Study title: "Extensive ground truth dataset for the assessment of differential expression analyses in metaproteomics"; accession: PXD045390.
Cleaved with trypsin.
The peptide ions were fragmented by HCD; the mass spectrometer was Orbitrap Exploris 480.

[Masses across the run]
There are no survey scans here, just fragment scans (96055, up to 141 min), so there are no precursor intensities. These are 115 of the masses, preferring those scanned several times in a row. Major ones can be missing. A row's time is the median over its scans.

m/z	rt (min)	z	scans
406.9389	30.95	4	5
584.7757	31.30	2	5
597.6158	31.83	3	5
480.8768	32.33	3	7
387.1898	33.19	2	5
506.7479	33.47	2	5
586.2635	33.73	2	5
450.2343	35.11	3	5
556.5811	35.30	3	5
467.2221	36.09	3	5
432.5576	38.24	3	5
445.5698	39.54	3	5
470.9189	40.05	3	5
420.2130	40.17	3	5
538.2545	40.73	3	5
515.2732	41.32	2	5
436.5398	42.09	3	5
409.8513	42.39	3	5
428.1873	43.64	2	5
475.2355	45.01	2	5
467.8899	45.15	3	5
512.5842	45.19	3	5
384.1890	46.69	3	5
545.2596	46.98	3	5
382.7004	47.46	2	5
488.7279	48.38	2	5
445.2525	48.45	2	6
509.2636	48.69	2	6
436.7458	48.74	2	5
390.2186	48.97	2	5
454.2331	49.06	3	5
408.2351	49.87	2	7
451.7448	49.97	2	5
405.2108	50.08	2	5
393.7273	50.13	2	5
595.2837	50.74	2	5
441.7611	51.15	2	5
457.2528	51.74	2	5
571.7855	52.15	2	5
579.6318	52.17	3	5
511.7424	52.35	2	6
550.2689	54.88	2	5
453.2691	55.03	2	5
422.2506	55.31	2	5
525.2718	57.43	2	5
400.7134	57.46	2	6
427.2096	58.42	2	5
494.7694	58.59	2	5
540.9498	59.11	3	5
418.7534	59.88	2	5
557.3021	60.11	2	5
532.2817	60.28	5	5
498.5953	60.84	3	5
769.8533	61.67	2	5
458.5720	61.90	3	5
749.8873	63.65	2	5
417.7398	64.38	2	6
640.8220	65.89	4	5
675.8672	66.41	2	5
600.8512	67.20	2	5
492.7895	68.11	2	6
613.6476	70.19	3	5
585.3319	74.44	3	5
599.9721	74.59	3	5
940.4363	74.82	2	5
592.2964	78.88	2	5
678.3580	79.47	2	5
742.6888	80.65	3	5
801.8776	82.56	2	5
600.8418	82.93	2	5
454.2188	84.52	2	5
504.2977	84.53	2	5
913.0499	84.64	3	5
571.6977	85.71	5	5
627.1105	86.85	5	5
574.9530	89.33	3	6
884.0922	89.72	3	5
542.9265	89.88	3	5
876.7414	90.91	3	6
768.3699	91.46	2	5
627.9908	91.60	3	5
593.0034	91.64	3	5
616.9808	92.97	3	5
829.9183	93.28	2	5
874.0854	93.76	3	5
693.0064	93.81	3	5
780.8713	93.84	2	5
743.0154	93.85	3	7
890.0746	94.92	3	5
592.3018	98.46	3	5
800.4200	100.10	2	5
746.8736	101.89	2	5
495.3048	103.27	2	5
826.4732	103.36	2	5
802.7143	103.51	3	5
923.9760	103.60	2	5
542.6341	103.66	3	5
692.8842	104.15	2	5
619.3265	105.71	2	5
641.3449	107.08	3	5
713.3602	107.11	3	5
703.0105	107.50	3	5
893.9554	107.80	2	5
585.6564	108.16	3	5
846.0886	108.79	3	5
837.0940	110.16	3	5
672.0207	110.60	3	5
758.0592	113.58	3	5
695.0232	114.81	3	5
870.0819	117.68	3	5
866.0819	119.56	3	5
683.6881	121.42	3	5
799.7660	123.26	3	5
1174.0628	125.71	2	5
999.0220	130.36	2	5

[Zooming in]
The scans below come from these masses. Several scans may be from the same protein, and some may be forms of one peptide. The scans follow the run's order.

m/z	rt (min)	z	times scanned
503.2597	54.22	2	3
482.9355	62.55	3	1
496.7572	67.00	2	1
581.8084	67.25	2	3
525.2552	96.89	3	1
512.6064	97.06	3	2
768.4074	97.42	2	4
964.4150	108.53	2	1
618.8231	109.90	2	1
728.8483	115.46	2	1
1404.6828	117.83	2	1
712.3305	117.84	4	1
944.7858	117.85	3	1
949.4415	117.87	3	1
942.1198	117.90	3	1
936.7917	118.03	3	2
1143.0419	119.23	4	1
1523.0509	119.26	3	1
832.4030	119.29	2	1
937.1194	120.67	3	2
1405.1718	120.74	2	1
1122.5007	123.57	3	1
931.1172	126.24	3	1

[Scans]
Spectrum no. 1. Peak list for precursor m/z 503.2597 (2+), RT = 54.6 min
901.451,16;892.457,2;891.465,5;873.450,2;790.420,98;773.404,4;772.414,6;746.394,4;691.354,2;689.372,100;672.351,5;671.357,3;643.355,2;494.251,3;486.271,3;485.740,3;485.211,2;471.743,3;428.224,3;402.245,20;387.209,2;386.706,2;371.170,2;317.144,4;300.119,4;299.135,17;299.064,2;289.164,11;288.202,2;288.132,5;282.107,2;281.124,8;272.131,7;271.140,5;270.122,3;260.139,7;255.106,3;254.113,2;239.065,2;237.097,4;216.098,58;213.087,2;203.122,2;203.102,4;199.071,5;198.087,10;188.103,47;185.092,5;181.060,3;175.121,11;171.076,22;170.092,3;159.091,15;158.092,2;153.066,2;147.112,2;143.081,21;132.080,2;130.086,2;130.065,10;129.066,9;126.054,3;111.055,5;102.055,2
Ions assigned:
  158.092 y(1)-NH3+
  159.091 imm W
  175.121 y(1)+
  185.092 internal-TT-H2O
  188.103 a(2)+
  198.087 b(2)-H2O+
  199.071 b(2)-NH3+
  203.102 internal-TT
  216.098 b(2)+
  260.139 internal-TW-CO
  270.122 internal-TW-H2O
  288.132 internal-TW
  289.164 y(2)+
  299.135 b(3)-H2O+
  300.119 b(3)-NH3+
  317.144 b(3)+
  386.706 y(6)-H2O++
  402.245 y(3)+
  485.211 b(4)-H2O+
  486.271 y(4)-NH3+
  494.251 parent-H2O++
  671.357 y(5)-H2O+
  672.351 y(5)-NH3+
  689.372 y(5)+
  772.414 y(6)-H2O+
  790.420 y(6)+
  873.450 y(7)-H2O+
  891.465 y(7)+
Possible peptides:
1. NTTWTINR | 99%
Protein: General L-amino acid-binding periplasmic protein AapJ (aapJ, Q52812, Rhizobium johnstonii)

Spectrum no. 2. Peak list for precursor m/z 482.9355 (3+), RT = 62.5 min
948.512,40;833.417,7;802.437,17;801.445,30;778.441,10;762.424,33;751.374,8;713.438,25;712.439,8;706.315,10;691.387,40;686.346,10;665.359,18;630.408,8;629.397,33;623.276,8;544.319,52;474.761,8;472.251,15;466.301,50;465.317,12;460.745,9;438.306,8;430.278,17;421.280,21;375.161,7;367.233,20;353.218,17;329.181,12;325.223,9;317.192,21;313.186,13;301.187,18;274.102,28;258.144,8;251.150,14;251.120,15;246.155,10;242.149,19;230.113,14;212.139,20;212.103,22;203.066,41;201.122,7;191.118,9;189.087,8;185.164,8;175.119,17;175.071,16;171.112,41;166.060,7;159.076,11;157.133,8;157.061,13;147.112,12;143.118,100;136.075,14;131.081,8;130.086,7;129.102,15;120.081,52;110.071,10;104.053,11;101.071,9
Ions assigned:
  120.081 imm F
  129.102 y(1)-H2O+
  130.086 y(1)-NH3+
  143.118 a(2)+
  147.112 y(1)+
  171.112 b(2)+
  212.103 internal-ASA-H2O
  230.113 internal-ASA
  242.149 b(3)+
  258.144 internal-VAS
  301.187 a(4)+
  329.181 b(4)+
  474.761 y(8)++
  629.397 y(5)+
  801.445 y(7)+
  948.512 y(8)+
Possible peptides:
1. AVASAVFGDPTK[Carbamidomethyl]VK | 70%
2. anything else | 30%
Protein: General L-amino acid-binding periplasmic protein AapJ (aapJ, Q52812, Rhizobium johnstonii), if the peptide is right

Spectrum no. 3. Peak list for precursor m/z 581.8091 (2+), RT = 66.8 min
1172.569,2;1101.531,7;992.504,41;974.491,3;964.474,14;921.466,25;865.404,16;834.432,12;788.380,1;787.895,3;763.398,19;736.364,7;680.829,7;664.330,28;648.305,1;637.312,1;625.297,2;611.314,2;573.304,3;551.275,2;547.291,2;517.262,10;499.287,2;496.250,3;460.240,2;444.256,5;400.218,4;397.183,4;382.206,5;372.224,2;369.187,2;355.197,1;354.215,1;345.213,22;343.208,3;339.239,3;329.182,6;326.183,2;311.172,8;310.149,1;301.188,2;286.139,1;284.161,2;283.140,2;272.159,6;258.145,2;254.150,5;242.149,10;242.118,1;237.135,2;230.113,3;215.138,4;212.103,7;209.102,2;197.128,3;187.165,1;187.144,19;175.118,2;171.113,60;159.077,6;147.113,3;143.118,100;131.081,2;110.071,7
Ions assigned:
  131.081 internal-AS-CO
  143.118 a(2)+
  147.113 y(1)+
  159.077 internal-AS
  171.113 b(2)+
  212.103 internal-ASA-H2O
  230.113 internal-ASA
  242.149 b(3)+
  258.145 internal-VAS
  301.188 a(4)+
  311.172 b(4)-H2O+
  329.182 b(4)+
  345.213 y(3)+
  372.224 a(5)+
  382.206 y(7)++
  400.218 b(5)+
  460.240 y(4)+
  499.287 b(6)+
  517.262 y(5)+
  664.330 y(6)+
  763.398 y(7)+
  834.432 y(8)+
  921.466 y(9)+
  974.491 y(10)-H2O+
  992.504 y(10)+
Possible peptides:
1. AVASAVFGDPTK | 99%
Protein: General L-amino acid-binding periplasmic protein AapJ (aapJ, Q52812, Rhizobium johnstonii)
Likely also present: GITISTAHVEYETPAR, charge 3, m/z 582.30; its peaks: y(1)+ 175.118, b(3)+ 272.159, y(3)+ 343.208, y(4)+ 444.256, y(6)+ 736.364, y(7)+ 865.404, y(8)+ 964.474, y(9)+ 1101.531, y(10)+ 1172.569

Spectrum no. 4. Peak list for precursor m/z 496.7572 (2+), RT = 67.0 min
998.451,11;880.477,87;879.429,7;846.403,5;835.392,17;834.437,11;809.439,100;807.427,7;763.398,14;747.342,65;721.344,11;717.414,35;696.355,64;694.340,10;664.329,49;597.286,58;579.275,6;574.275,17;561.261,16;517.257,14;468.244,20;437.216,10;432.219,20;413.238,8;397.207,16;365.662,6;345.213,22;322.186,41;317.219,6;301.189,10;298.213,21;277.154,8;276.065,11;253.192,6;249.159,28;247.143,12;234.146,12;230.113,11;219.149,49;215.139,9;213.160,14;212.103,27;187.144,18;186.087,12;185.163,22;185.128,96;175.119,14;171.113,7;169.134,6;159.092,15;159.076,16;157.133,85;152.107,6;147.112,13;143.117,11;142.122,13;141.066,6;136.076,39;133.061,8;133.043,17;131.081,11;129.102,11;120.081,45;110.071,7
Against scan 3, the neutral mass is about 170.10 Da lighter. The peaks in common include that scan's y(1)+, y(3)+, y(5)+, y(6)+, y(7)+ and y(8)+. Shifted by that mass: that scan's b(4)+ to 159.076 (b(2)+ here), b(5)+ to 230.113 (b(3)+ here).
Ions assigned:
  120.081 imm F
  129.102 y(1)-H2O+
  131.081 a(2)+
  141.066 b(2)-H2O+
  147.112 y(1)+
  159.076 b(2)+
  212.103 b(3)-H2O+
  230.113 b(3)+
  345.213 y(3)+
  517.257 y(5)+
  664.329 y(6)+
  763.398 y(7)+
  834.437 y(8)+
  846.403 b(9)+
Possible peptides:
1. ASAVFGDPTK | 99%
Protein: General L-amino acid-binding periplasmic protein AapJ (aapJ, Q52812, Rhizobium johnstonii)

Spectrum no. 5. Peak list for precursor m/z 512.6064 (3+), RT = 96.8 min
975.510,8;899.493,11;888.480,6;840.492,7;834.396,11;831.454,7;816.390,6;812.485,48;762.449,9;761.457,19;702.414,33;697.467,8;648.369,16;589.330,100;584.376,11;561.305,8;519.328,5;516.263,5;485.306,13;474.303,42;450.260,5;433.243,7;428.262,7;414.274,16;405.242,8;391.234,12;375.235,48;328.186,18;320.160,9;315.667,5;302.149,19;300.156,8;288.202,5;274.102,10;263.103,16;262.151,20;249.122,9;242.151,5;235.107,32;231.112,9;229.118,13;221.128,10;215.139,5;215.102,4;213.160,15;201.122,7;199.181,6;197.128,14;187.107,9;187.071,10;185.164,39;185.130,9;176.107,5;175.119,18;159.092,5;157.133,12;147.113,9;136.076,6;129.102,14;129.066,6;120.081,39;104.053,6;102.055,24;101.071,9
Ions assigned:
  101.071 imm Q
  102.055 imm E
  120.081 imm F
  157.133 internal-AL-CO
  175.119 y(1)+
  185.130 internal-AL
  185.164 internal-VL-CO
  187.071 internal-GE
  187.107 internal-DV-CO
  201.122 internal-LS
  213.160 internal-VL
  215.102 internal-DV
  221.128 a(2)+
  229.118 internal-ID
  231.112 b(2)-H2O+
  242.151 internal-LQ
  249.122 b(2)+
  262.151 y(2)+
  274.102 internal-SGE
  300.156 internal-GEI
  302.149 b(3)-H2O+
  320.160 b(3)+
  328.186 internal-IDV
  375.235 y(3)+
  433.243 b(4)+
  474.303 y(4)+
  561.305 b(5)+
  589.330 y(5)+
  702.414 y(6)+
  816.390 b(8)-H2O+
  831.454 y(7)+
  834.396 b(8)+
  888.480 y(8)+
  975.510 y(9)+
Possible peptides:
1. FTALQSGEIDVLSR | 99%
Protein: General L-amino acid-binding periplasmic protein AapJ (aapJ, Q52812, Rhizobium johnstonii)

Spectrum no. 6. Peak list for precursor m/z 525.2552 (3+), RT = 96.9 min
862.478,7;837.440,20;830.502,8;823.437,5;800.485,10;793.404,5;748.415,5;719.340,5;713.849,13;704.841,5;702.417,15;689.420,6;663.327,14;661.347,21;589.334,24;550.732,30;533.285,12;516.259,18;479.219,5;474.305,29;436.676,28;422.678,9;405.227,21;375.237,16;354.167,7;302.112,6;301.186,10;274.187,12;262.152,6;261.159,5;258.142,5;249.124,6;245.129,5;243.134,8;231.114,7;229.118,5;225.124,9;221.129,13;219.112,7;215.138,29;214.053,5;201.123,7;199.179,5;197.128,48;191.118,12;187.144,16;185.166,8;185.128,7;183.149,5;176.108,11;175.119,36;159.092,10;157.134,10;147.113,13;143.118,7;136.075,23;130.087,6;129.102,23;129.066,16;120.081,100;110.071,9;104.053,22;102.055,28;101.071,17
Against scan 5, the neutral mass is about 37.95 Da heavier. Shared peaks include that scan's b(2)+, y(1)+, y(2)+, y(3)+, y(4)+, y(5)+ and y(6)+.
Ions assigned:
  101.071 imm Q
  120.081 imm F
  175.119 y(1)+
  221.129 a(2)+
  231.114 b(2)-H2O+
  249.124 b(2)+
  262.152 y(2)+
  375.237 y(3)+
  474.305 y(4)+
  589.334 y(5)+
  663.327 y(12)++
  702.417 y(6)+
  704.841 y(13)-H2O++
  713.849 y(13)++
Possible peptides:
1. FTALQSGEIDVLSR plus a calcium ion in place of two protons (+37.947 Da), site not determined | 90%
Protein: General L-amino acid-binding periplasmic protein AapJ (aapJ, Q52812, Rhizobium johnstonii)

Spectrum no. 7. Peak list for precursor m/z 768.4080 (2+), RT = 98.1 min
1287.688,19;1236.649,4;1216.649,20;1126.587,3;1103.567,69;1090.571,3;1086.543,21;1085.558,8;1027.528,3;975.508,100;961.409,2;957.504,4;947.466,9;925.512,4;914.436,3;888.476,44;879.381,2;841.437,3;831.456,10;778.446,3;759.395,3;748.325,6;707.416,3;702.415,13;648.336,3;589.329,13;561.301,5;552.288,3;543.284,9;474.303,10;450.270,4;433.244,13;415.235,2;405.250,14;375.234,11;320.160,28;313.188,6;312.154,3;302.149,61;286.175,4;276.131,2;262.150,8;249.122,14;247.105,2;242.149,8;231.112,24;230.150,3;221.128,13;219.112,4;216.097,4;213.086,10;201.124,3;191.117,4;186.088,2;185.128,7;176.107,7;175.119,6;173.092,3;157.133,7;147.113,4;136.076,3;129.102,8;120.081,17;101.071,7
The same neutral mass as scan 5, at another charge. The peaks in common include that scan's y(2)+, y(3)+, y(4)+, y(5)+, y(6)+, y(7)+, y(8)+ and y(9)+.
Ions assigned:
  101.071 imm Q
  120.081 imm F
  157.133 internal-AL-CO
  173.092 internal-TA
  175.119 y(1)+
  185.128 internal-AL
  201.124 internal-LS
  216.097 internal-QS
  221.128 a(2)+
  231.112 b(2)-H2O+
  242.149 internal-LQ
  249.122 b(2)+
  262.150 y(2)+
  286.175 internal-TAL
  302.149 b(3)-H2O+
  313.188 internal-ALQ
  320.160 b(3)+
  375.234 y(3)+
  405.250 a(4)+
  415.235 b(4)-H2O+
  433.244 b(4)+
  474.303 y(4)+
  552.288 y(10)++
  561.301 b(5)+
  589.329 y(5)+
  648.336 b(6)+
  702.415 y(6)+
  759.395 parent-H2O++
  831.456 y(7)+
  888.476 y(8)+
  957.504 y(9)-H2O+
  975.508 y(9)+
  1085.558 y(10)-H2O+
  1086.543 y(10)-NH3+
  1103.567 y(10)+
  1216.649 y(11)+
  1287.688 y(12)+
Possible peptides:
1. FTALQSGEIDVLSR | 99%
Protein: General L-amino acid-binding periplasmic protein AapJ (aapJ, Q52812, Rhizobium johnstonii)

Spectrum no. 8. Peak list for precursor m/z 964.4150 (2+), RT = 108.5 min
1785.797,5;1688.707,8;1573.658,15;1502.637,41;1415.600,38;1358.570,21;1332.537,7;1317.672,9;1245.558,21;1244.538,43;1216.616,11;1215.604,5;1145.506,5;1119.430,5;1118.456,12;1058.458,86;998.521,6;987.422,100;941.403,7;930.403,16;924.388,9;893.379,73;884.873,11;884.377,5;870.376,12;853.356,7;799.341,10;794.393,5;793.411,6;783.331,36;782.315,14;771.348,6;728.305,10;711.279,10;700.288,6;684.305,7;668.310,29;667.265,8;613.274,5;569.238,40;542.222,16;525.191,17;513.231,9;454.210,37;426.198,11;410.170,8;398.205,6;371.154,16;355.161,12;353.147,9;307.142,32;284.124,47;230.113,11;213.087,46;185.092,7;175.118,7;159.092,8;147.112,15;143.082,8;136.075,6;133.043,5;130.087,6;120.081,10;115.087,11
Ions assigned:
  115.087 a(2)+
  120.081 imm F
  130.087 y(1)-NH3+
  133.043 imm C(cam)
  143.082 b(2)+
  147.112 y(1)+
  159.092 imm W
  185.092 internal-PD-CO
  213.087 internal-PD
  284.124 internal-APD
  307.142 y(2)+
  355.161 b(4)+
  371.154 internal-PDAS
  398.205 a(5)+
  426.198 b(5)+
  454.210 y(3)+
  513.231 b(6)+
  542.222 internal-PDASGN
  569.238 y(4)+
  667.265 b(8)-NH3+
  668.310 y(5)+
  684.305 b(8)+
  783.331 y(6)+
  853.356 b(9)-NH3+
  870.376 b(9)+
  884.377 y(16)-H2O++
  884.873 y(16)-NH3++
  893.379 y(16)++
  924.388 b(10)-NH3+
  930.403 y(7)+
  941.403 b(10)+
  987.422 y(8)+
  1058.458 y(9)+
  1145.506 b(12)+
  1244.538 y(10)+
  1358.570 y(11)+
  1415.600 y(12)+
  1502.637 y(13)+
  1573.658 y(14)+
  1688.707 y(15)+
Possible peptides:
1. AAPDASGNWAGFDVDFC[Carbamidomethyl]K | 99%
Protein: General L-amino acid-binding periplasmic protein AapJ (aapJ, Q52812, Rhizobium johnstonii)

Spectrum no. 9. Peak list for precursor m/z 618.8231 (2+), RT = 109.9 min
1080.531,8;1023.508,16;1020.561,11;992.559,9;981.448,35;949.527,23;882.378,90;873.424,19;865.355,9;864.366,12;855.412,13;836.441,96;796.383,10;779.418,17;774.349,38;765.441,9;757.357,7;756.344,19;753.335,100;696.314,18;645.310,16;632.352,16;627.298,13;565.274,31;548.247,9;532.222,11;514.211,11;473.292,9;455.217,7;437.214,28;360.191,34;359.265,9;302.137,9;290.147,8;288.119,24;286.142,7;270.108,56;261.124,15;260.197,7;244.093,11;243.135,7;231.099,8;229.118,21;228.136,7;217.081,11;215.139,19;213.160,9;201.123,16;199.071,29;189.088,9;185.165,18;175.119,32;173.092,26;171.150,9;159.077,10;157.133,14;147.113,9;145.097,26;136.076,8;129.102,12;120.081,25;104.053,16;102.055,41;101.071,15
Ions assigned:
  120.081 imm F
  189.088 a(2)+
  199.071 b(2)-H2O+
  215.139 y(2)+
  217.081 b(2)+
  270.108 b(3)-H2O+
  288.119 b(3)+
  632.352 y(5)+
  779.418 y(6)+
  836.441 y(7)+
  949.527 y(8)+
  1020.561 y(9)+
Possible peptides:
1. DTALGFNFRPV | 99%
Protein: General L-amino acid-binding periplasmic protein AapJ (aapJ, Q52812, Rhizobium johnstonii)

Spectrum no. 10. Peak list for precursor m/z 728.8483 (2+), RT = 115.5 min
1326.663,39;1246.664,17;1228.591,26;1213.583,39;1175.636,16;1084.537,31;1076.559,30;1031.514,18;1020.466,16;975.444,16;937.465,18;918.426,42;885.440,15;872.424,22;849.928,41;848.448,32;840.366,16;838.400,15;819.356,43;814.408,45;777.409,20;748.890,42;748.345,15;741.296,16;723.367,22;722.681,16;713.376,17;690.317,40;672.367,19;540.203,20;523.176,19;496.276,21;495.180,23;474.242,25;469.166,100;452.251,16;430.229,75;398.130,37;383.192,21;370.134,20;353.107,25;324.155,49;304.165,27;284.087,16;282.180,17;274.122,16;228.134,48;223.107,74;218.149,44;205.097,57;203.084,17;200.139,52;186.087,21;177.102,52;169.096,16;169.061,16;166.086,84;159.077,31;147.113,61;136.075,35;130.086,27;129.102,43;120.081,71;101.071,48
Ions assigned:
  101.071 imm Q
  120.081 imm F
  166.086 y(1)+
  177.102 a(2)+
  205.097 b(2)+
  223.107 y(2)+
  304.165 b(3)+
  324.155 y(3)+
  748.345 b(7)+
Possible peptides:
1. GFVQC[Carbamidomethyl]GVNTGLTGF | 99%
Protein: General L-amino acid-binding periplasmic protein AapJ (aapJ, Q52812, Rhizobium johnstonii)

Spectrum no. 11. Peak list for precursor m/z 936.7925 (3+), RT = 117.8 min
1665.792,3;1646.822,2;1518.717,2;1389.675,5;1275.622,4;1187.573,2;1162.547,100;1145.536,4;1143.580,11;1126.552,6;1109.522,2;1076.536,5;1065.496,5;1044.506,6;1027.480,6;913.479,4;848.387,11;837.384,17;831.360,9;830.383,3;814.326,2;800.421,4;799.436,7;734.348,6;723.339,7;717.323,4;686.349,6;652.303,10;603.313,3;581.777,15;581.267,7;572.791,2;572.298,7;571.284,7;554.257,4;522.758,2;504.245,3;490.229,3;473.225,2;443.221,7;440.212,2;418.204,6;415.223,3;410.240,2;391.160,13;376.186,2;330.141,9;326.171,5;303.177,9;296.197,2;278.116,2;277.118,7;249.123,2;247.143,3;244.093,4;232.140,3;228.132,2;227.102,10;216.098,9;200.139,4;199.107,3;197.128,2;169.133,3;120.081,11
Ions assigned:
  120.081 imm F
  169.133 internal-PV-CO
  197.128 internal-PV
  199.107 internal-PE-CO
  200.139 internal-NL-CO
  216.098 b(2)+
  227.102 internal-PE
  228.132 internal-NL
  232.140 y(2)+
  244.093 internal-EN
  247.143 internal-VF
  249.123 internal-FE-CO
  277.118 internal-FE
  296.197 internal-PVV
  303.177 y(3)+
  326.171 internal-PEV
  330.141 b(3)+
  376.186 internal-VFE
  391.160 internal-FEN
  410.240 internal-NPVV
  418.204 y(4)+
  440.212 internal-PEVN
  443.221 b(4)+
  490.229 internal-VFEN
  504.245 internal-FENL
  554.257 b(5)-NH3+
  571.284 b(5)+
  581.267 y(5)+
  581.777 y(11)++
  652.303 y(6)+
  686.349 internal-PVVFEN
  717.323 b(6)-NH3+
  723.339 y(7)+
  734.348 b(6)+
  830.383 b(7)-H2O+
  831.360 b(7)-NH3+
  837.384 y(8)+
  848.387 b(7)+
  1027.480 b(9)-NH3+
  1044.506 b(9)+
  1065.496 y(10)+
  1126.552 b(10)-NH3+
  1143.580 b(10)+
  1162.547 y(11)+
  1275.622 y(12)+
  1389.675 y(13)+
  1518.717 y(14)+
  1646.822 b(14)+
  1665.792 y(15)+
Possible peptides:
1. TNNLQYNPVVFENLPEVNAAYDAGR | 99%
Protein: General L-amino acid-binding periplasmic protein AapJ (aapJ, Q52812, Rhizobium johnstonii)

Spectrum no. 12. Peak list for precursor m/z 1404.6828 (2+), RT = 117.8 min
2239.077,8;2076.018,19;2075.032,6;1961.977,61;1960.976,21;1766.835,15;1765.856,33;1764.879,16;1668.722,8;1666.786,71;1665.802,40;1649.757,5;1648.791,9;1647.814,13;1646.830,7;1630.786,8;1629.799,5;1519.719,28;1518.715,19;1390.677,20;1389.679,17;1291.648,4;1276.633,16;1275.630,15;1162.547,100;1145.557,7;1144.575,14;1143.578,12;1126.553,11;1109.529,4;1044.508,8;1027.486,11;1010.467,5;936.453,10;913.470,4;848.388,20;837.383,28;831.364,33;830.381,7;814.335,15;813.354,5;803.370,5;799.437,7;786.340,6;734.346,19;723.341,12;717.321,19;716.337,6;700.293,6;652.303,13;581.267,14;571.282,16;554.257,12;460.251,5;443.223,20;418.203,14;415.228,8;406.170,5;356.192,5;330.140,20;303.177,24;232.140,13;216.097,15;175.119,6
The same neutral mass as scan 11, in a different charge state and at about the same time. The peaks in common include scan 11's y(5)+, y(6)+, y(7)+, y(8)+, y(11)+, y(12)+, y(13)+ and y(14)+.
Ions assigned:
  175.119 y(1)+
  216.097 b(2)+
  232.140 y(2)+
  303.177 y(3)+
  330.140 b(3)+
  356.192 internal-NLQ
  406.170 internal-QYN
  415.228 a(4)+
  418.203 y(4)+
  443.223 b(4)+
  554.257 b(5)-NH3+
  571.282 b(5)+
  581.267 y(5)+
  652.303 y(6)+
  716.337 b(6)-H2O+
  717.321 b(6)-NH3+
  723.341 y(7)+
  734.346 b(6)+
  830.381 b(7)-H2O+
  831.364 b(7)-NH3+
  837.383 y(8)+
  848.388 b(7)+
  936.453 y(9)+
  1027.486 b(9)-NH3+
  1044.508 b(9)+
  1126.553 b(10)-NH3+
  1143.578 b(10)+
  1144.575 b(10)+ 13C
  1162.547 y(11)+
  1275.630 y(12)+
  1276.633 y(12)+ 13C
  1389.679 y(13)+
  1390.677 y(13)+ 13C
  1518.715 y(14)+
  1519.719 y(14)+ 13C
  1629.799 b(14)-NH3+
  1960.976 y(18)+
  2075.032 y(19)+
Possible peptides:
1. TNNLQYNPVVFENLPEVNAAYDAGR | 99%
Protein: General L-amino acid-binding periplasmic protein AapJ (aapJ, Q52812, Rhizobium johnstonii)

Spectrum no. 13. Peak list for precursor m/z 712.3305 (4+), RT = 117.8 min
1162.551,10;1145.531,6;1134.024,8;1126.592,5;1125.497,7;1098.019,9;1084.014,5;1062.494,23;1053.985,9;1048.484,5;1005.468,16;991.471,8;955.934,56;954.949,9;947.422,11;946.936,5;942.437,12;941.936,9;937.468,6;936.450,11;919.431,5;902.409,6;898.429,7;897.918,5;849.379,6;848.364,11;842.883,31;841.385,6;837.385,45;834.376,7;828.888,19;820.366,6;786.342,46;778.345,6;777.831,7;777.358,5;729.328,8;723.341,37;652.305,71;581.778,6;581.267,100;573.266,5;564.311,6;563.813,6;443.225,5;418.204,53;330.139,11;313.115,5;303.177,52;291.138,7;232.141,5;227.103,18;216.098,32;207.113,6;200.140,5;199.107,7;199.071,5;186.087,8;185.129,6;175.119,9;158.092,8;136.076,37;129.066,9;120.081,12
Relative to scan 11, the neutral mass is about 37.94 Da heavier. Recurring here: scan 11's y(3)+, y(4)+, y(5)+, y(6)+, y(7)+, y(8)+, y(11)+ and y(11)++.
Ions assigned:
  120.081 imm F
  129.066 internal-AG
  136.076 imm Y
  158.092 y(1)-NH3+
  175.119 y(1)+
  186.087 internal-NA
  199.071 b(2)-NH3+
  199.107 internal-PE-CO
  216.098 b(2)+
  227.103 internal-PE
  232.141 y(2)+
  291.138 y(5)++
  303.177 y(3)+
  313.115 b(3)-NH3+
  330.139 b(3)+
  418.204 y(4)+
  443.225 b(4)+
  573.266 y(11)-NH3++
  581.267 y(5)+
  581.778 y(11)++
  652.305 y(6)+
  723.341 y(7)+
  837.385 y(8)+
  919.431 y(9)-NH3+
  936.450 y(9)+
  942.437 y(17)-H2O++
  1145.531 y(11)-NH3+
  1162.551 y(11)+
Possible peptides:
1. TNNLQYNPVVFENLPEVNAAYDAGR + a calcium ion in place of two protons (+37.947 Da) (site open) | 90%
Protein: General L-amino acid-binding periplasmic protein AapJ (aapJ, Q52812, Rhizobium johnstonii)

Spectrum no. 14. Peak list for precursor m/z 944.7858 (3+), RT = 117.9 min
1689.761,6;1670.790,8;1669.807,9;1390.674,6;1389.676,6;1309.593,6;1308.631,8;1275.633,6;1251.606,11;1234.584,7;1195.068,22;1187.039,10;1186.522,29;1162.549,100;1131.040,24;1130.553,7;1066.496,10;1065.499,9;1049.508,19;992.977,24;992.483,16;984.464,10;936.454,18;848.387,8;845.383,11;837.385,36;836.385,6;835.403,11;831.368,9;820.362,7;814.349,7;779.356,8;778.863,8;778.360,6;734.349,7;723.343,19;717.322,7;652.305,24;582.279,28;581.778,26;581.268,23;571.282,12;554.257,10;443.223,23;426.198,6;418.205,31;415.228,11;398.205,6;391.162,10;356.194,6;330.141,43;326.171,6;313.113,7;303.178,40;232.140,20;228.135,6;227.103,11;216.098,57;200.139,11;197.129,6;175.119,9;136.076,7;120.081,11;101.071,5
Against scan 11, this peptide measures about 23.98 Da heavier. Recurring here: that scan's y(6)+, y(7)+, y(8)+, y(10)+, y(11)+, y(11)++, y(12)+ and y(13)+. Shifted by that mass: scan 11's b(14)+ to 1670.790.
Ions assigned:
  101.071 imm Q
  120.081 imm F
  136.076 imm Y
  175.119 y(1)+
  197.129 internal-PV
  200.139 internal-NL-CO
  216.098 b(2)+
  227.103 internal-PE
  228.135 internal-NL
  232.140 y(2)+
  303.178 y(3)+
  313.113 b(3)-NH3+
  326.171 internal-PEV
  330.141 b(3)+
  356.194 internal-NLQ
  415.228 a(4)+
  418.205 y(4)+
  426.198 b(4)-NH3+
  443.223 b(4)+
  554.257 b(5)-NH3+
  571.282 b(5)+
  581.268 y(5)+
  581.778 y(11)++
  582.279 y(11)++ 13C
  652.305 y(6)+
  717.322 b(6)-NH3+
  723.343 y(7)+
  734.349 b(6)+
  820.362 y(8)-NH3+
  831.368 b(7)-NH3+
  837.385 y(8)+
  845.383 y(15)++
  848.387 b(7)+
  936.454 y(9)+
  984.464 y(18)-NH3++
  992.977 y(18)++
  1065.499 y(10)+
  1066.496 y(10)+ 13C
  1162.549 y(11)+
  1187.039 y(21)-NH3++
  1275.633 y(12)+
  1389.676 y(13)+
  1390.674 y(13)+ 13C
  1670.790 b(14)+
Possible peptides:
1. TNNLQYNPVVFENLPEVNAAYDAGR with an aluminium ion in place of three protons (+23.958 Da) (unlocalised) | 90%
Protein: General L-amino acid-binding periplasmic protein AapJ (aapJ, Q52812, Rhizobium johnstonii)

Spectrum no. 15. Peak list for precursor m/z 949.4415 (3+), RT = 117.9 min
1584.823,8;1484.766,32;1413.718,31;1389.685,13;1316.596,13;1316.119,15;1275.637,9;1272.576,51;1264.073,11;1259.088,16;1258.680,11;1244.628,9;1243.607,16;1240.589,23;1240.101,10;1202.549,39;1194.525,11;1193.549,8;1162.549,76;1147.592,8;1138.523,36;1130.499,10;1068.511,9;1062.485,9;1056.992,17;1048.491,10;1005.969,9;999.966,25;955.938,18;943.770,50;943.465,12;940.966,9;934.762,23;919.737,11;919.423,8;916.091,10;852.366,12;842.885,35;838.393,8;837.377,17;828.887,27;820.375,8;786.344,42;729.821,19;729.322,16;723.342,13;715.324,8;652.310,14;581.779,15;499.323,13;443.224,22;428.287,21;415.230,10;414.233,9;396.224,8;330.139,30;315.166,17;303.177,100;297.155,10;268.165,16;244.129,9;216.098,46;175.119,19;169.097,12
The same neutral mass as scan 13, in a different charge state and at about the same time. Shared peaks include that scan's b(4)+, y(1)+, y(3)+, y(6)+, y(7)+, y(8)+, y(11)+ and y(11)++.
Ions assigned:
  175.119 y(1)+
  216.098 b(2)+
  303.177 y(3)+
  330.139 b(3)+
  415.230 a(4)+
  443.224 b(4)+
  581.779 y(11)++
  652.310 y(6)+
  723.342 y(7)+
  837.377 y(8)+
  852.366 y(15)++
  919.423 y(9)-NH3+
  943.770 parent-NH3+++
  999.966 y(18)++
  1056.992 y(19)++
  1138.523 y(20)++
  1162.549 y(11)+
  1193.549 y(21)-H2O++
  1202.549 y(21)++
  1259.088 y(22)++
  1275.637 y(12)+
  1316.119 y(23)++
  1389.685 y(13)+
Possible peptides:
1. TNNLQYNPVVFENLPEVNAAYDAGR with a calcium ion in place of two protons (+37.947 Da); the site is not settled | 90%
Protein: General L-amino acid-binding periplasmic protein AapJ (aapJ, Q52812, Rhizobium johnstonii)

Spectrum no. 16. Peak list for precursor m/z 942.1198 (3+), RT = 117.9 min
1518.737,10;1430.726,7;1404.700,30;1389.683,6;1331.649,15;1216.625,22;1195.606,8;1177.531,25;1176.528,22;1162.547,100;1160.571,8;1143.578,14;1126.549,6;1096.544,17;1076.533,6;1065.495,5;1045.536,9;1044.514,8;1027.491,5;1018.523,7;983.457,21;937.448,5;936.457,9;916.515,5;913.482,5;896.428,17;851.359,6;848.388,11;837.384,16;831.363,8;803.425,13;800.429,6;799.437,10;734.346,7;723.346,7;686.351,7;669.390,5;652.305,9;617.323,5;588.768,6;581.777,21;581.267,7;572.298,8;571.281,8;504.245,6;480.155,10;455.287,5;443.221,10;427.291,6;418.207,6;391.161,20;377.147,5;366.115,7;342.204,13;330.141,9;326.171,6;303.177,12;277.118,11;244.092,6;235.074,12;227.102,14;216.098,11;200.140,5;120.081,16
Ions assigned:
  120.081 imm F
  216.098 b(2)+
  330.141 b(3)+
  443.221 b(4)+
  571.281 b(5)+
  581.267 y(11)-NH3++
  734.346 b(6)+
  831.363 b(7)-NH3+
  848.388 b(7)+
  1027.491 b(9)-NH3+
  1044.514 b(9)+
  1126.549 b(10)-NH3+
  1143.578 b(10)+
Possible peptides:
1. TNNLQYNPVVFENLPEVNAAYDSGR | 90%
Protein: a variant or close relative of General L-amino acid-binding periplasmic protein AapJ (aapJ, Q52812, Rhizobium johnstonii)
Likely also present: M[Oxidation]SMNPFDEISVEEALR, charge 2, m/z 942.43; its peaks: b(2)+ 235.074, b(3)+ 366.115, b(4)+ 480.155, y(5)+ 617.323, y(7)+ 803.425, y(8)+ 916.515, y(10)+ 1160.571, y(12)+ 1404.700, y(13)+ 1518.737

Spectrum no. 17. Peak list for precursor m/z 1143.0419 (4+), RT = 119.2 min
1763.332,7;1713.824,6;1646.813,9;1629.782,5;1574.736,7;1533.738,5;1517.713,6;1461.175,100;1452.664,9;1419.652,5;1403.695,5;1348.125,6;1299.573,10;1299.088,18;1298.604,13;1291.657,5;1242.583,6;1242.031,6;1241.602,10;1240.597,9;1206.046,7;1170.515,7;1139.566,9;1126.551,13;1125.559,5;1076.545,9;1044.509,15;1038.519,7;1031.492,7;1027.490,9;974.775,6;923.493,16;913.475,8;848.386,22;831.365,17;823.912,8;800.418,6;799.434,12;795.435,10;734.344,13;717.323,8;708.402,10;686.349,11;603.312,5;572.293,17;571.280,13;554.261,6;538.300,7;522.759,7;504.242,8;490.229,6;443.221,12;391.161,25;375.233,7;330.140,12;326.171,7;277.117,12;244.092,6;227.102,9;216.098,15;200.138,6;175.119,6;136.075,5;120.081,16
Ions assigned:
  120.081 imm F
  136.075 imm Y
  175.119 y(1)+
  216.098 b(2)+
  227.102 internal-PE
  244.092 internal-EN
  277.117 internal-FE
  326.171 internal-PEV
  330.140 b(3)+
  375.233 y(3)+
  391.161 internal-FEN
  443.221 b(4)+
  490.229 internal-VFEN
  504.242 internal-FENL
  538.300 y(4)+
  554.261 b(5)-NH3+
  571.280 b(5)+
  686.349 internal-PVVFEN
  708.402 y(6)+
  717.323 b(6)-NH3+
  734.344 b(6)+
  795.435 y(7)+
  831.365 b(7)-NH3+
  848.386 b(7)+
  923.493 y(8)+
  1027.490 b(9)-NH3+
  1031.492 y(18)++
  1038.519 y(9)+
  1044.509 b(9)+
  1125.559 b(10)-H2O+
  1126.551 b(10)-NH3+
  1139.566 y(10)+
  1170.515 y(20)++
  1206.046 y(21)++
  1240.597 y(11)+
  1241.602 y(11)+ 13C
  1298.604 y(23)++
  1348.125 y(24)++
  1403.695 y(12)+
  1452.664 y(26)-NH3++
  1461.175 y(26)++
  1517.713 y(27)++
  1533.738 b(13)+
  1574.736 y(28)++
  1629.782 b(14)-NH3+
  1646.813 b(14)+
Possible peptides:
1. TNNLQYNPVVFENLPEVNAAYDAGRC[Carbamidomethyl]DVYTTDQSGLYSLR with an M+2 precursor | 99%
Protein: General L-amino acid-binding periplasmic protein AapJ (aapJ, Q52812, Rhizobium johnstonii)

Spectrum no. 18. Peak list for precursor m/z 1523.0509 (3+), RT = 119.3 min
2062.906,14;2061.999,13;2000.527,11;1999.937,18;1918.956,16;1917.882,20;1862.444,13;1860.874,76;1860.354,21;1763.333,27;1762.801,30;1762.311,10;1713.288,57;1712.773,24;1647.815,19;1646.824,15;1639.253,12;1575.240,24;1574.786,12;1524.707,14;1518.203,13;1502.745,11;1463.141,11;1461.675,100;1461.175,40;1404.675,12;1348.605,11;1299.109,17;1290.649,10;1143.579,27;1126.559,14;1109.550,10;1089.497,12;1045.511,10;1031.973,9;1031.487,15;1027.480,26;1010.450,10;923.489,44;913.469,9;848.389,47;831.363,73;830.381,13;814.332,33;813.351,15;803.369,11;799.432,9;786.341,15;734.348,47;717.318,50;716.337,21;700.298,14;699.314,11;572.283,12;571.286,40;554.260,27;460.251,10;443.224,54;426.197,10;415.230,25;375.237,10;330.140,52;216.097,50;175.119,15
Compared with scan 11, the neutral mass is about 1758.78 Da heavier. The peaks in common include scan 11's b(2)+, b(3)+, b(4)+, b(5)+, b(6)+, b(7)+, b(10)+ and b(14)+. Moved by the same mass, divided by the ion's charge: that scan's y(11)++ to 1461.175 (y(26)++ here).
Ions assigned:
  175.119 y(1)+
  216.097 b(2)+
  330.140 b(3)+
  375.237 y(3)+
  415.230 a(4)+
  426.197 b(4)-NH3+
  443.224 b(4)+
  554.260 b(5)-NH3+
  571.286 b(5)+
  716.337 b(6)-H2O+
  717.318 b(6)-NH3+
  734.348 b(6)+
  830.381 b(7)-H2O+
  831.363 b(7)-NH3+
  848.389 b(7)+
  923.489 y(8)+
  1027.480 b(9)-NH3+
  1031.487 y(18)++
  1126.559 b(10)-NH3+
  1143.579 b(10)+
  1290.649 b(11)+
  1461.175 y(26)++
  1461.675 y(26)++ 13C
  1502.745 y(13)+
  1524.707 b(27)-NH3++
  1639.253 y(29)++
  1646.824 b(14)+
  1647.815 b(14)+ 13C
  1712.773 y(30)++
  1713.288 y(30)++ 13C
  1762.311 y(31)++
  1762.801 y(31)++ 13C
Possible peptides:
1. TNNLQYNPVVFENLPEVNAAYDAGRC[Carbamidomethyl]DVYTTDQSGLYSLR | 90%
Protein: General L-amino acid-binding periplasmic protein AapJ (aapJ, Q52812, Rhizobium johnstonii)

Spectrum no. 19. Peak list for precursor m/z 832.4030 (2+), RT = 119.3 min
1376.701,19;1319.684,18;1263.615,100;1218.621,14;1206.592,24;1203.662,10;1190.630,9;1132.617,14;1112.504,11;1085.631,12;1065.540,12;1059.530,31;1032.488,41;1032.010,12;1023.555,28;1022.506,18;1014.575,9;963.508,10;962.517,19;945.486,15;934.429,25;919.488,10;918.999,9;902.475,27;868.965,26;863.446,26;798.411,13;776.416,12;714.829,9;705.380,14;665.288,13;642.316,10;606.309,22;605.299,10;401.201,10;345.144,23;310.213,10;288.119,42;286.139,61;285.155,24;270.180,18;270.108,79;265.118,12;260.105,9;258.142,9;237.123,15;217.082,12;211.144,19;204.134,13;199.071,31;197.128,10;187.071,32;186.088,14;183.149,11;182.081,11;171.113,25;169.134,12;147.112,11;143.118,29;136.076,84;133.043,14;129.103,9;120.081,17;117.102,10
Compared with scan 9, the neutral mass is about 427.16 Da heavier. The peaks in common include that scan's b(2)+ and b(3)+. Moved by the same mass: that scan's y(5)+ to 1059.530 (y(8)+ here), y(6)+ to 1206.592 (y(9)+ here), y(7)+ to 1263.615 (y(10)+ here), y(8)+ to 1376.701 (y(11)+ here).
Ions assigned:
  120.081 imm F
  136.076 imm Y
  143.118 internal-LG-CO
  169.134 internal-PV-CO
  171.113 internal-LG
  182.081 y(1)+
  197.128 internal-PV
  199.071 b(2)-H2O+
  217.082 b(2)+
  237.123 internal-TY-CO
  265.118 internal-TY
  270.108 b(3)-H2O+
  288.119 b(3)+
  345.144 y(2)+
  401.201 b(4)+
  605.299 b(6)+
  642.316 y(5)+
  798.411 y(6)+
  945.486 y(7)+
  1022.506 b(9)+
  1059.530 y(8)+
  1190.630 a(11)+
  1206.592 y(9)+
  1218.621 b(11)+
  1263.615 y(10)+
  1319.684 b(12)+
  1376.701 y(11)+
Possible peptides:
1. DTALGFNFRPVTYY | 90%
Protein: General L-amino acid-binding periplasmic protein AapJ (aapJ, Q52812, Rhizobium johnstonii)

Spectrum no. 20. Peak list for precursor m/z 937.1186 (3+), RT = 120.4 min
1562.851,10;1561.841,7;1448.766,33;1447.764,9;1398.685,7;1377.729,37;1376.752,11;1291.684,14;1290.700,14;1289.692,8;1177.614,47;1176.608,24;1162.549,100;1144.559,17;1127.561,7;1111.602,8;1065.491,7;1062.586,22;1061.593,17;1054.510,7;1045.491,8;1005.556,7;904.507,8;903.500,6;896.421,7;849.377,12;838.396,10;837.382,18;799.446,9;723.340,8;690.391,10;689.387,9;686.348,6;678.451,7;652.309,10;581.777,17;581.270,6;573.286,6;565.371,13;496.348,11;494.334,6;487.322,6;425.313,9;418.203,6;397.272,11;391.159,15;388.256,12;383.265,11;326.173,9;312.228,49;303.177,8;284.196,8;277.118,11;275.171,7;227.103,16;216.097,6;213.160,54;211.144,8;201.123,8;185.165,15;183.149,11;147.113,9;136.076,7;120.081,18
Compared with scan 11, the neutral mass is about 0.98 Da heavier. Recurring here: scan 11's y(4)+, y(5)+, y(6)+, y(7)+, y(8)+, y(10)+, y(11)+ and y(11)++. Shifted by that mass: that scan's b(7)+ to 849.377, b(9)+ to 1045.491, b(10)+ to 1144.559.
Ions assigned:
  120.081 imm F
  136.076 imm Y
  216.097 b(2)+
  303.177 y(3)+
  326.173 internal-PEV
  391.159 internal-FEN
  418.203 y(4)+
  581.270 y(5)+
  581.777 y(11)++
  652.309 y(6)+
  686.348 internal-PVVFEN
  723.340 y(7)+
  837.382 y(8)+
  849.377 b(7)+
  1045.491 b(9)+
  1065.491 y(10)+
  1144.559 b(10)+
  1162.549 y(11)+
Possible peptides:
1. TNNLQYN[Deamidated]PVVFENLPEVNAAYDAGR | 55%
2. TNN[Deamidated]LQYNPVVFENLPEVNAAYDAGR | 30%
Protein: General L-amino acid-binding periplasmic protein AapJ (aapJ, Q52812, Rhizobium johnstonii)

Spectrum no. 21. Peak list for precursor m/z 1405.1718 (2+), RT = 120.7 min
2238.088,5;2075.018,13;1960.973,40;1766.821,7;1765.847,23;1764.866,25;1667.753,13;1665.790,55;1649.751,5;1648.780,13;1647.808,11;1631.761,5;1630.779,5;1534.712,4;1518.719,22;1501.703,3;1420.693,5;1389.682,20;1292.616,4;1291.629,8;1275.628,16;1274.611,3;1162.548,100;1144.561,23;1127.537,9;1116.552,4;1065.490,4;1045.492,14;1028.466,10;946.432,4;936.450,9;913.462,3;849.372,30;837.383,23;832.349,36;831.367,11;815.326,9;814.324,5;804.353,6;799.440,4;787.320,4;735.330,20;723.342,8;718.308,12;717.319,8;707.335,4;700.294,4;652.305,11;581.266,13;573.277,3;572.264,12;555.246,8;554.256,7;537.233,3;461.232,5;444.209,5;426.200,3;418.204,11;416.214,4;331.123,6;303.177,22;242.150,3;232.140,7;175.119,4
Compared with scan 11, the neutral mass is about 0.97 Da heavier. Shared peaks include that scan's y(7)+, y(8)+, y(10)+, y(11)+, y(12)+, y(13)+, y(14)+ and y(15)+. Shifted by that mass: that scan's b(3)+ to 331.123, b(5)+ to 572.264, b(6)+ to 735.330, b(7)+ to 849.372, b(9)+ to 1045.492.
Ions assigned:
  175.119 y(1)+
  232.140 y(2)+
  242.150 internal-LQ
  303.177 y(3)+
  331.123 b(3)+
  416.214 a(4)+
  418.204 y(4)+
  426.200 b(4)-H2O+
  444.209 b(4)+
  554.256 b(5)-H2O+
  555.246 b(5)-NH3+
  572.264 b(5)+
  581.266 y(5)+
  652.305 y(6)+
  707.335 a(6)+
  717.319 b(6)-H2O+
  718.308 b(6)-NH3+
  723.342 y(7)+
  735.330 b(6)+
  831.367 b(7)-H2O+
  832.349 b(7)-NH3+
  837.383 y(8)+
  849.372 b(7)+
  936.450 y(9)+
  946.432 b(8)+
  1028.466 b(9)-NH3+
  1045.492 b(9)+
  1065.490 y(10)+
  1127.537 b(10)-NH3+
  1144.561 b(10)+
  1162.548 y(11)+
  1274.611 b(11)-NH3+
  1275.628 y(12)+
  1291.629 b(11)+
  1389.682 y(13)+
  1501.703 y(14)-NH3+
  1518.719 y(14)+
  1534.712 b(13)+
  1630.779 b(14)-NH3+
  1647.808 b(14)+
  1665.790 y(15)+
  1764.866 y(16)+
  1960.973 y(18)+
  2075.018 y(19)+
  2238.088 y(20)+
Possible peptides:
1. TN[Deamidated]NLQYNPVVFENLPEVNAAYDAGR | 50%
2. TNN[Deamidated]LQYNPVVFENLPEVNAAYDAGR | 45%
Protein: General L-amino acid-binding periplasmic protein AapJ (aapJ, Q52812, Rhizobium johnstonii)

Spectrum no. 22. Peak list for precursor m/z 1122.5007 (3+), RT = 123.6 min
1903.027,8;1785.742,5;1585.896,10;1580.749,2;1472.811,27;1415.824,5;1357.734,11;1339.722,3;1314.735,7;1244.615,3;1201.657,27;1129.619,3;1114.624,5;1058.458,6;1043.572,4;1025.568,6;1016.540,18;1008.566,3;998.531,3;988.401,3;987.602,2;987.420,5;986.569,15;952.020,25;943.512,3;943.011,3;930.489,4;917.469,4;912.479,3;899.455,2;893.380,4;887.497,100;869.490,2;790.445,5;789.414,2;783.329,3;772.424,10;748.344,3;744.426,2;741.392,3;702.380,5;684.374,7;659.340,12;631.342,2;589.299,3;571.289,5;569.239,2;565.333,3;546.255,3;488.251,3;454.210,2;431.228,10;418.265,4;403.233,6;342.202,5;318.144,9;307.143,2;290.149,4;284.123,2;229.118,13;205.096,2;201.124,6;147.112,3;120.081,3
Relative to scan 8, this peptide measures about 1437.66 Da heavier. Shared peaks include scan 8's y(1)+, y(2)+, y(3)+, y(4)+, y(6)+, y(8)+, y(9)+ and y(16)++. Shifted by that mass: that scan's b(2)+ to 1580.749 (b(16)+ here).
Ions assigned:
  120.081 imm F
  147.112 y(1)+
  205.096 b(2)+
  307.143 y(2)+
  454.210 y(3)+
  569.239 y(4)+
  748.344 b(7)+
  783.329 y(6)+
  893.380 y(16)++
  987.420 y(8)+
  1058.458 y(9)+
  1580.749 b(16)+
  1785.742 y(16)+
Possible peptides:
1. GFVQC[Carbamidomethyl]GVNTGLTGFAAPDASGNWAGFDVDFC[Carbamidomethyl]K | 90%
Protein: General L-amino acid-binding periplasmic protein AapJ (aapJ, Q52812, Rhizobium johnstonii)
Likely also present: DILPGYIGTISQVPPQFSAIK, charge 2, m/z 1122.62; its peaks: b(2)+ 229.118, b(3)+ 342.202, y(4)+ 418.265, y(5)+ 565.333, b(6)+ 659.340, b(7)+ 772.424, y(7)+ 790.445, y(8)+ 887.497, b(9)+ 930.489, y(9)+ 986.569, b(10)+ 1043.572, y(10)+ 1114.624, y(11)+ 1201.657, y(12)+ 1314.735, b(13)+ 1357.734, y(14)+ 1472.811, y(15)+ 1585.896, y(18)+ 1903.027

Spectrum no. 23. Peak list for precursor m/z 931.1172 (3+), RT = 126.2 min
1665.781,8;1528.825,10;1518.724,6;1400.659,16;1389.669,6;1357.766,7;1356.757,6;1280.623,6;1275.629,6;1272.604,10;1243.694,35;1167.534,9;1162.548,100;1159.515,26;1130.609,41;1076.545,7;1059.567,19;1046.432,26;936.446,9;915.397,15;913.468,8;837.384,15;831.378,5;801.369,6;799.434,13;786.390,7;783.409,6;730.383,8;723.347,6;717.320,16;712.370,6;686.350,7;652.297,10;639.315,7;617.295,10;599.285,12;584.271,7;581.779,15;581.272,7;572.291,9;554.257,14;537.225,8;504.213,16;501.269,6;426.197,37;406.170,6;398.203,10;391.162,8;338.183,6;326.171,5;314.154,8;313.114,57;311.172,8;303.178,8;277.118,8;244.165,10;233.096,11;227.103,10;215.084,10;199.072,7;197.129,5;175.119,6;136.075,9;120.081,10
Against scan 12, this peptide measures about 17.02 Da lighter. The peaks in common include scan 12's y(6)+, y(7)+, y(8)+, y(9)+, y(11)+, y(12)+, y(13)+ and y(14)+. Moved by the same mass: that scan's b(2)+ to 199.072, b(3)+ to 313.114, b(4)+ to 426.197, b(5)+ to 554.257, b(6)+ to 717.320.
Ions assigned:
  120.081 imm F
  136.075 imm Y
  175.119 y(1)+
  197.129 internal-PV
  199.072 b(2)+
  227.103 internal-PE
  277.118 internal-FE
  303.178 y(3)+
  311.172 internal-NPV
  313.114 b(3)+
  326.171 internal-PEV
  391.162 internal-FEN
  398.203 a(4)+
  406.170 internal-QYN
  426.197 b(4)+
  537.225 b(5)-NH3+
  554.257 b(5)+
  581.272 y(5)+
  581.779 y(11)++
  652.297 y(6)+
  686.350 internal-PVVFEN
  717.320 b(6)+
  723.347 y(7)+
  837.384 y(8)+
  936.446 y(9)+
  1162.548 y(11)+
  1275.629 y(12)+
  1389.669 y(13)+
  1518.724 y(14)+
  1665.781 y(15)+
Possible peptides:
1. TN[Ammonia-loss]NLQYNPVVFENLPEVNAAYDAGR | 55%
2. TNN[Ammonia-loss]LQYNPVVFENLPEVNAAYDAGR | 20%
3. anything else | 25%
Protein: General L-amino acid-binding periplasmic protein AapJ (aapJ, Q52812, Rhizobium johnstonii), if the peptide is right

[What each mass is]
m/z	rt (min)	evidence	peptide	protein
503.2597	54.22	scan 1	NTTWTINR	aapJ
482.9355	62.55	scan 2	AVASAVFGDPTK[Carbamidomethyl]VK (uncertain)	aapJ, if the peptide is right
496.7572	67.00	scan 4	ASAVFGDPTK	aapJ
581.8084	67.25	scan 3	AVASAVFGDPTK	aapJ
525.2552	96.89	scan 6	FTALQSGEIDVLSR + a calcium ion in place of two protons (+37.947 Da) (site open)	aapJ
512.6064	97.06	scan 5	FTALQSGEIDVLSR	aapJ
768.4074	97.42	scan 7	FTALQSGEIDVLSR	aapJ
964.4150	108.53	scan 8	AAPDASGNWAGFDVDFC[Carbamidomethyl]K	aapJ
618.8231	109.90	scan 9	DTALGFNFRPV	aapJ
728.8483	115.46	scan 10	GFVQC[Carbamidomethyl]GVNTGLTGF	aapJ
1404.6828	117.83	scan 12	TNNLQYNPVVFENLPEVNAAYDAGR	aapJ
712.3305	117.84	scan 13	TNNLQYNPVVFENLPEVNAAYDAGR, carrying a calcium ion in place of two protons (+37.947 Da) at an undetermined site	aapJ
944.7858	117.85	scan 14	TNNLQYNPVVFENLPEVNAAYDAGR, carrying an aluminium ion in place of three protons (+23.958 Da) at an undetermined site	aapJ
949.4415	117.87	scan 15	TNNLQYNPVVFENLPEVNAAYDAGR with a calcium ion in place of two protons (+37.947 Da) (unlocalised)	aapJ
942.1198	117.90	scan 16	TNNLQYNPVVFENLPEVNAAYDSGR	a variant or close relative of aapJ
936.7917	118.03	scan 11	TNNLQYNPVVFENLPEVNAAYDAGR	aapJ
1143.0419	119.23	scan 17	TNNLQYNPVVFENLPEVNAAYDAGRC[Carbamidomethyl]DVYTTDQSGLYSLR with an M+2 precursor	aapJ
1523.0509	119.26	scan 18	TNNLQYNPVVFENLPEVNAAYDAGRC[Carbamidomethyl]DVYTTDQSGLYSLR	aapJ
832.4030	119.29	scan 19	DTALGFNFRPVTYY	aapJ
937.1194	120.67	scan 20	TNNLQYN[Deamidated]PVVFENLPEVNAAYDAGR (site uncertain)	aapJ
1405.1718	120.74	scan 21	TN[Deamidated]NLQYNPVVFENLPEVNAAYDAGR (site uncertain)	aapJ
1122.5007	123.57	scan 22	GFVQC[Carbamidomethyl]GVNTGLTGFAAPDASGNWAGFDVDFC[Carbamidomethyl]K	aapJ
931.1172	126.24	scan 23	TN[Ammonia-loss]NLQYNPVVFENLPEVNAAYDAGR (uncertain)	aapJ, if the peptide is right

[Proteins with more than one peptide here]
- Scans 1, 3, 4, 5, 6, 7, 8, 9, 10, 11, 12, 13, 14, 15, 16, 17, 18, 19, 20, 21 and 22: 12 peptides of General L-amino acid-binding periplasmic protein AapJ (aapJ, Q52812, Rhizobium johnstonii) or of its close relatives. Scans 2 and 23 may belong here too.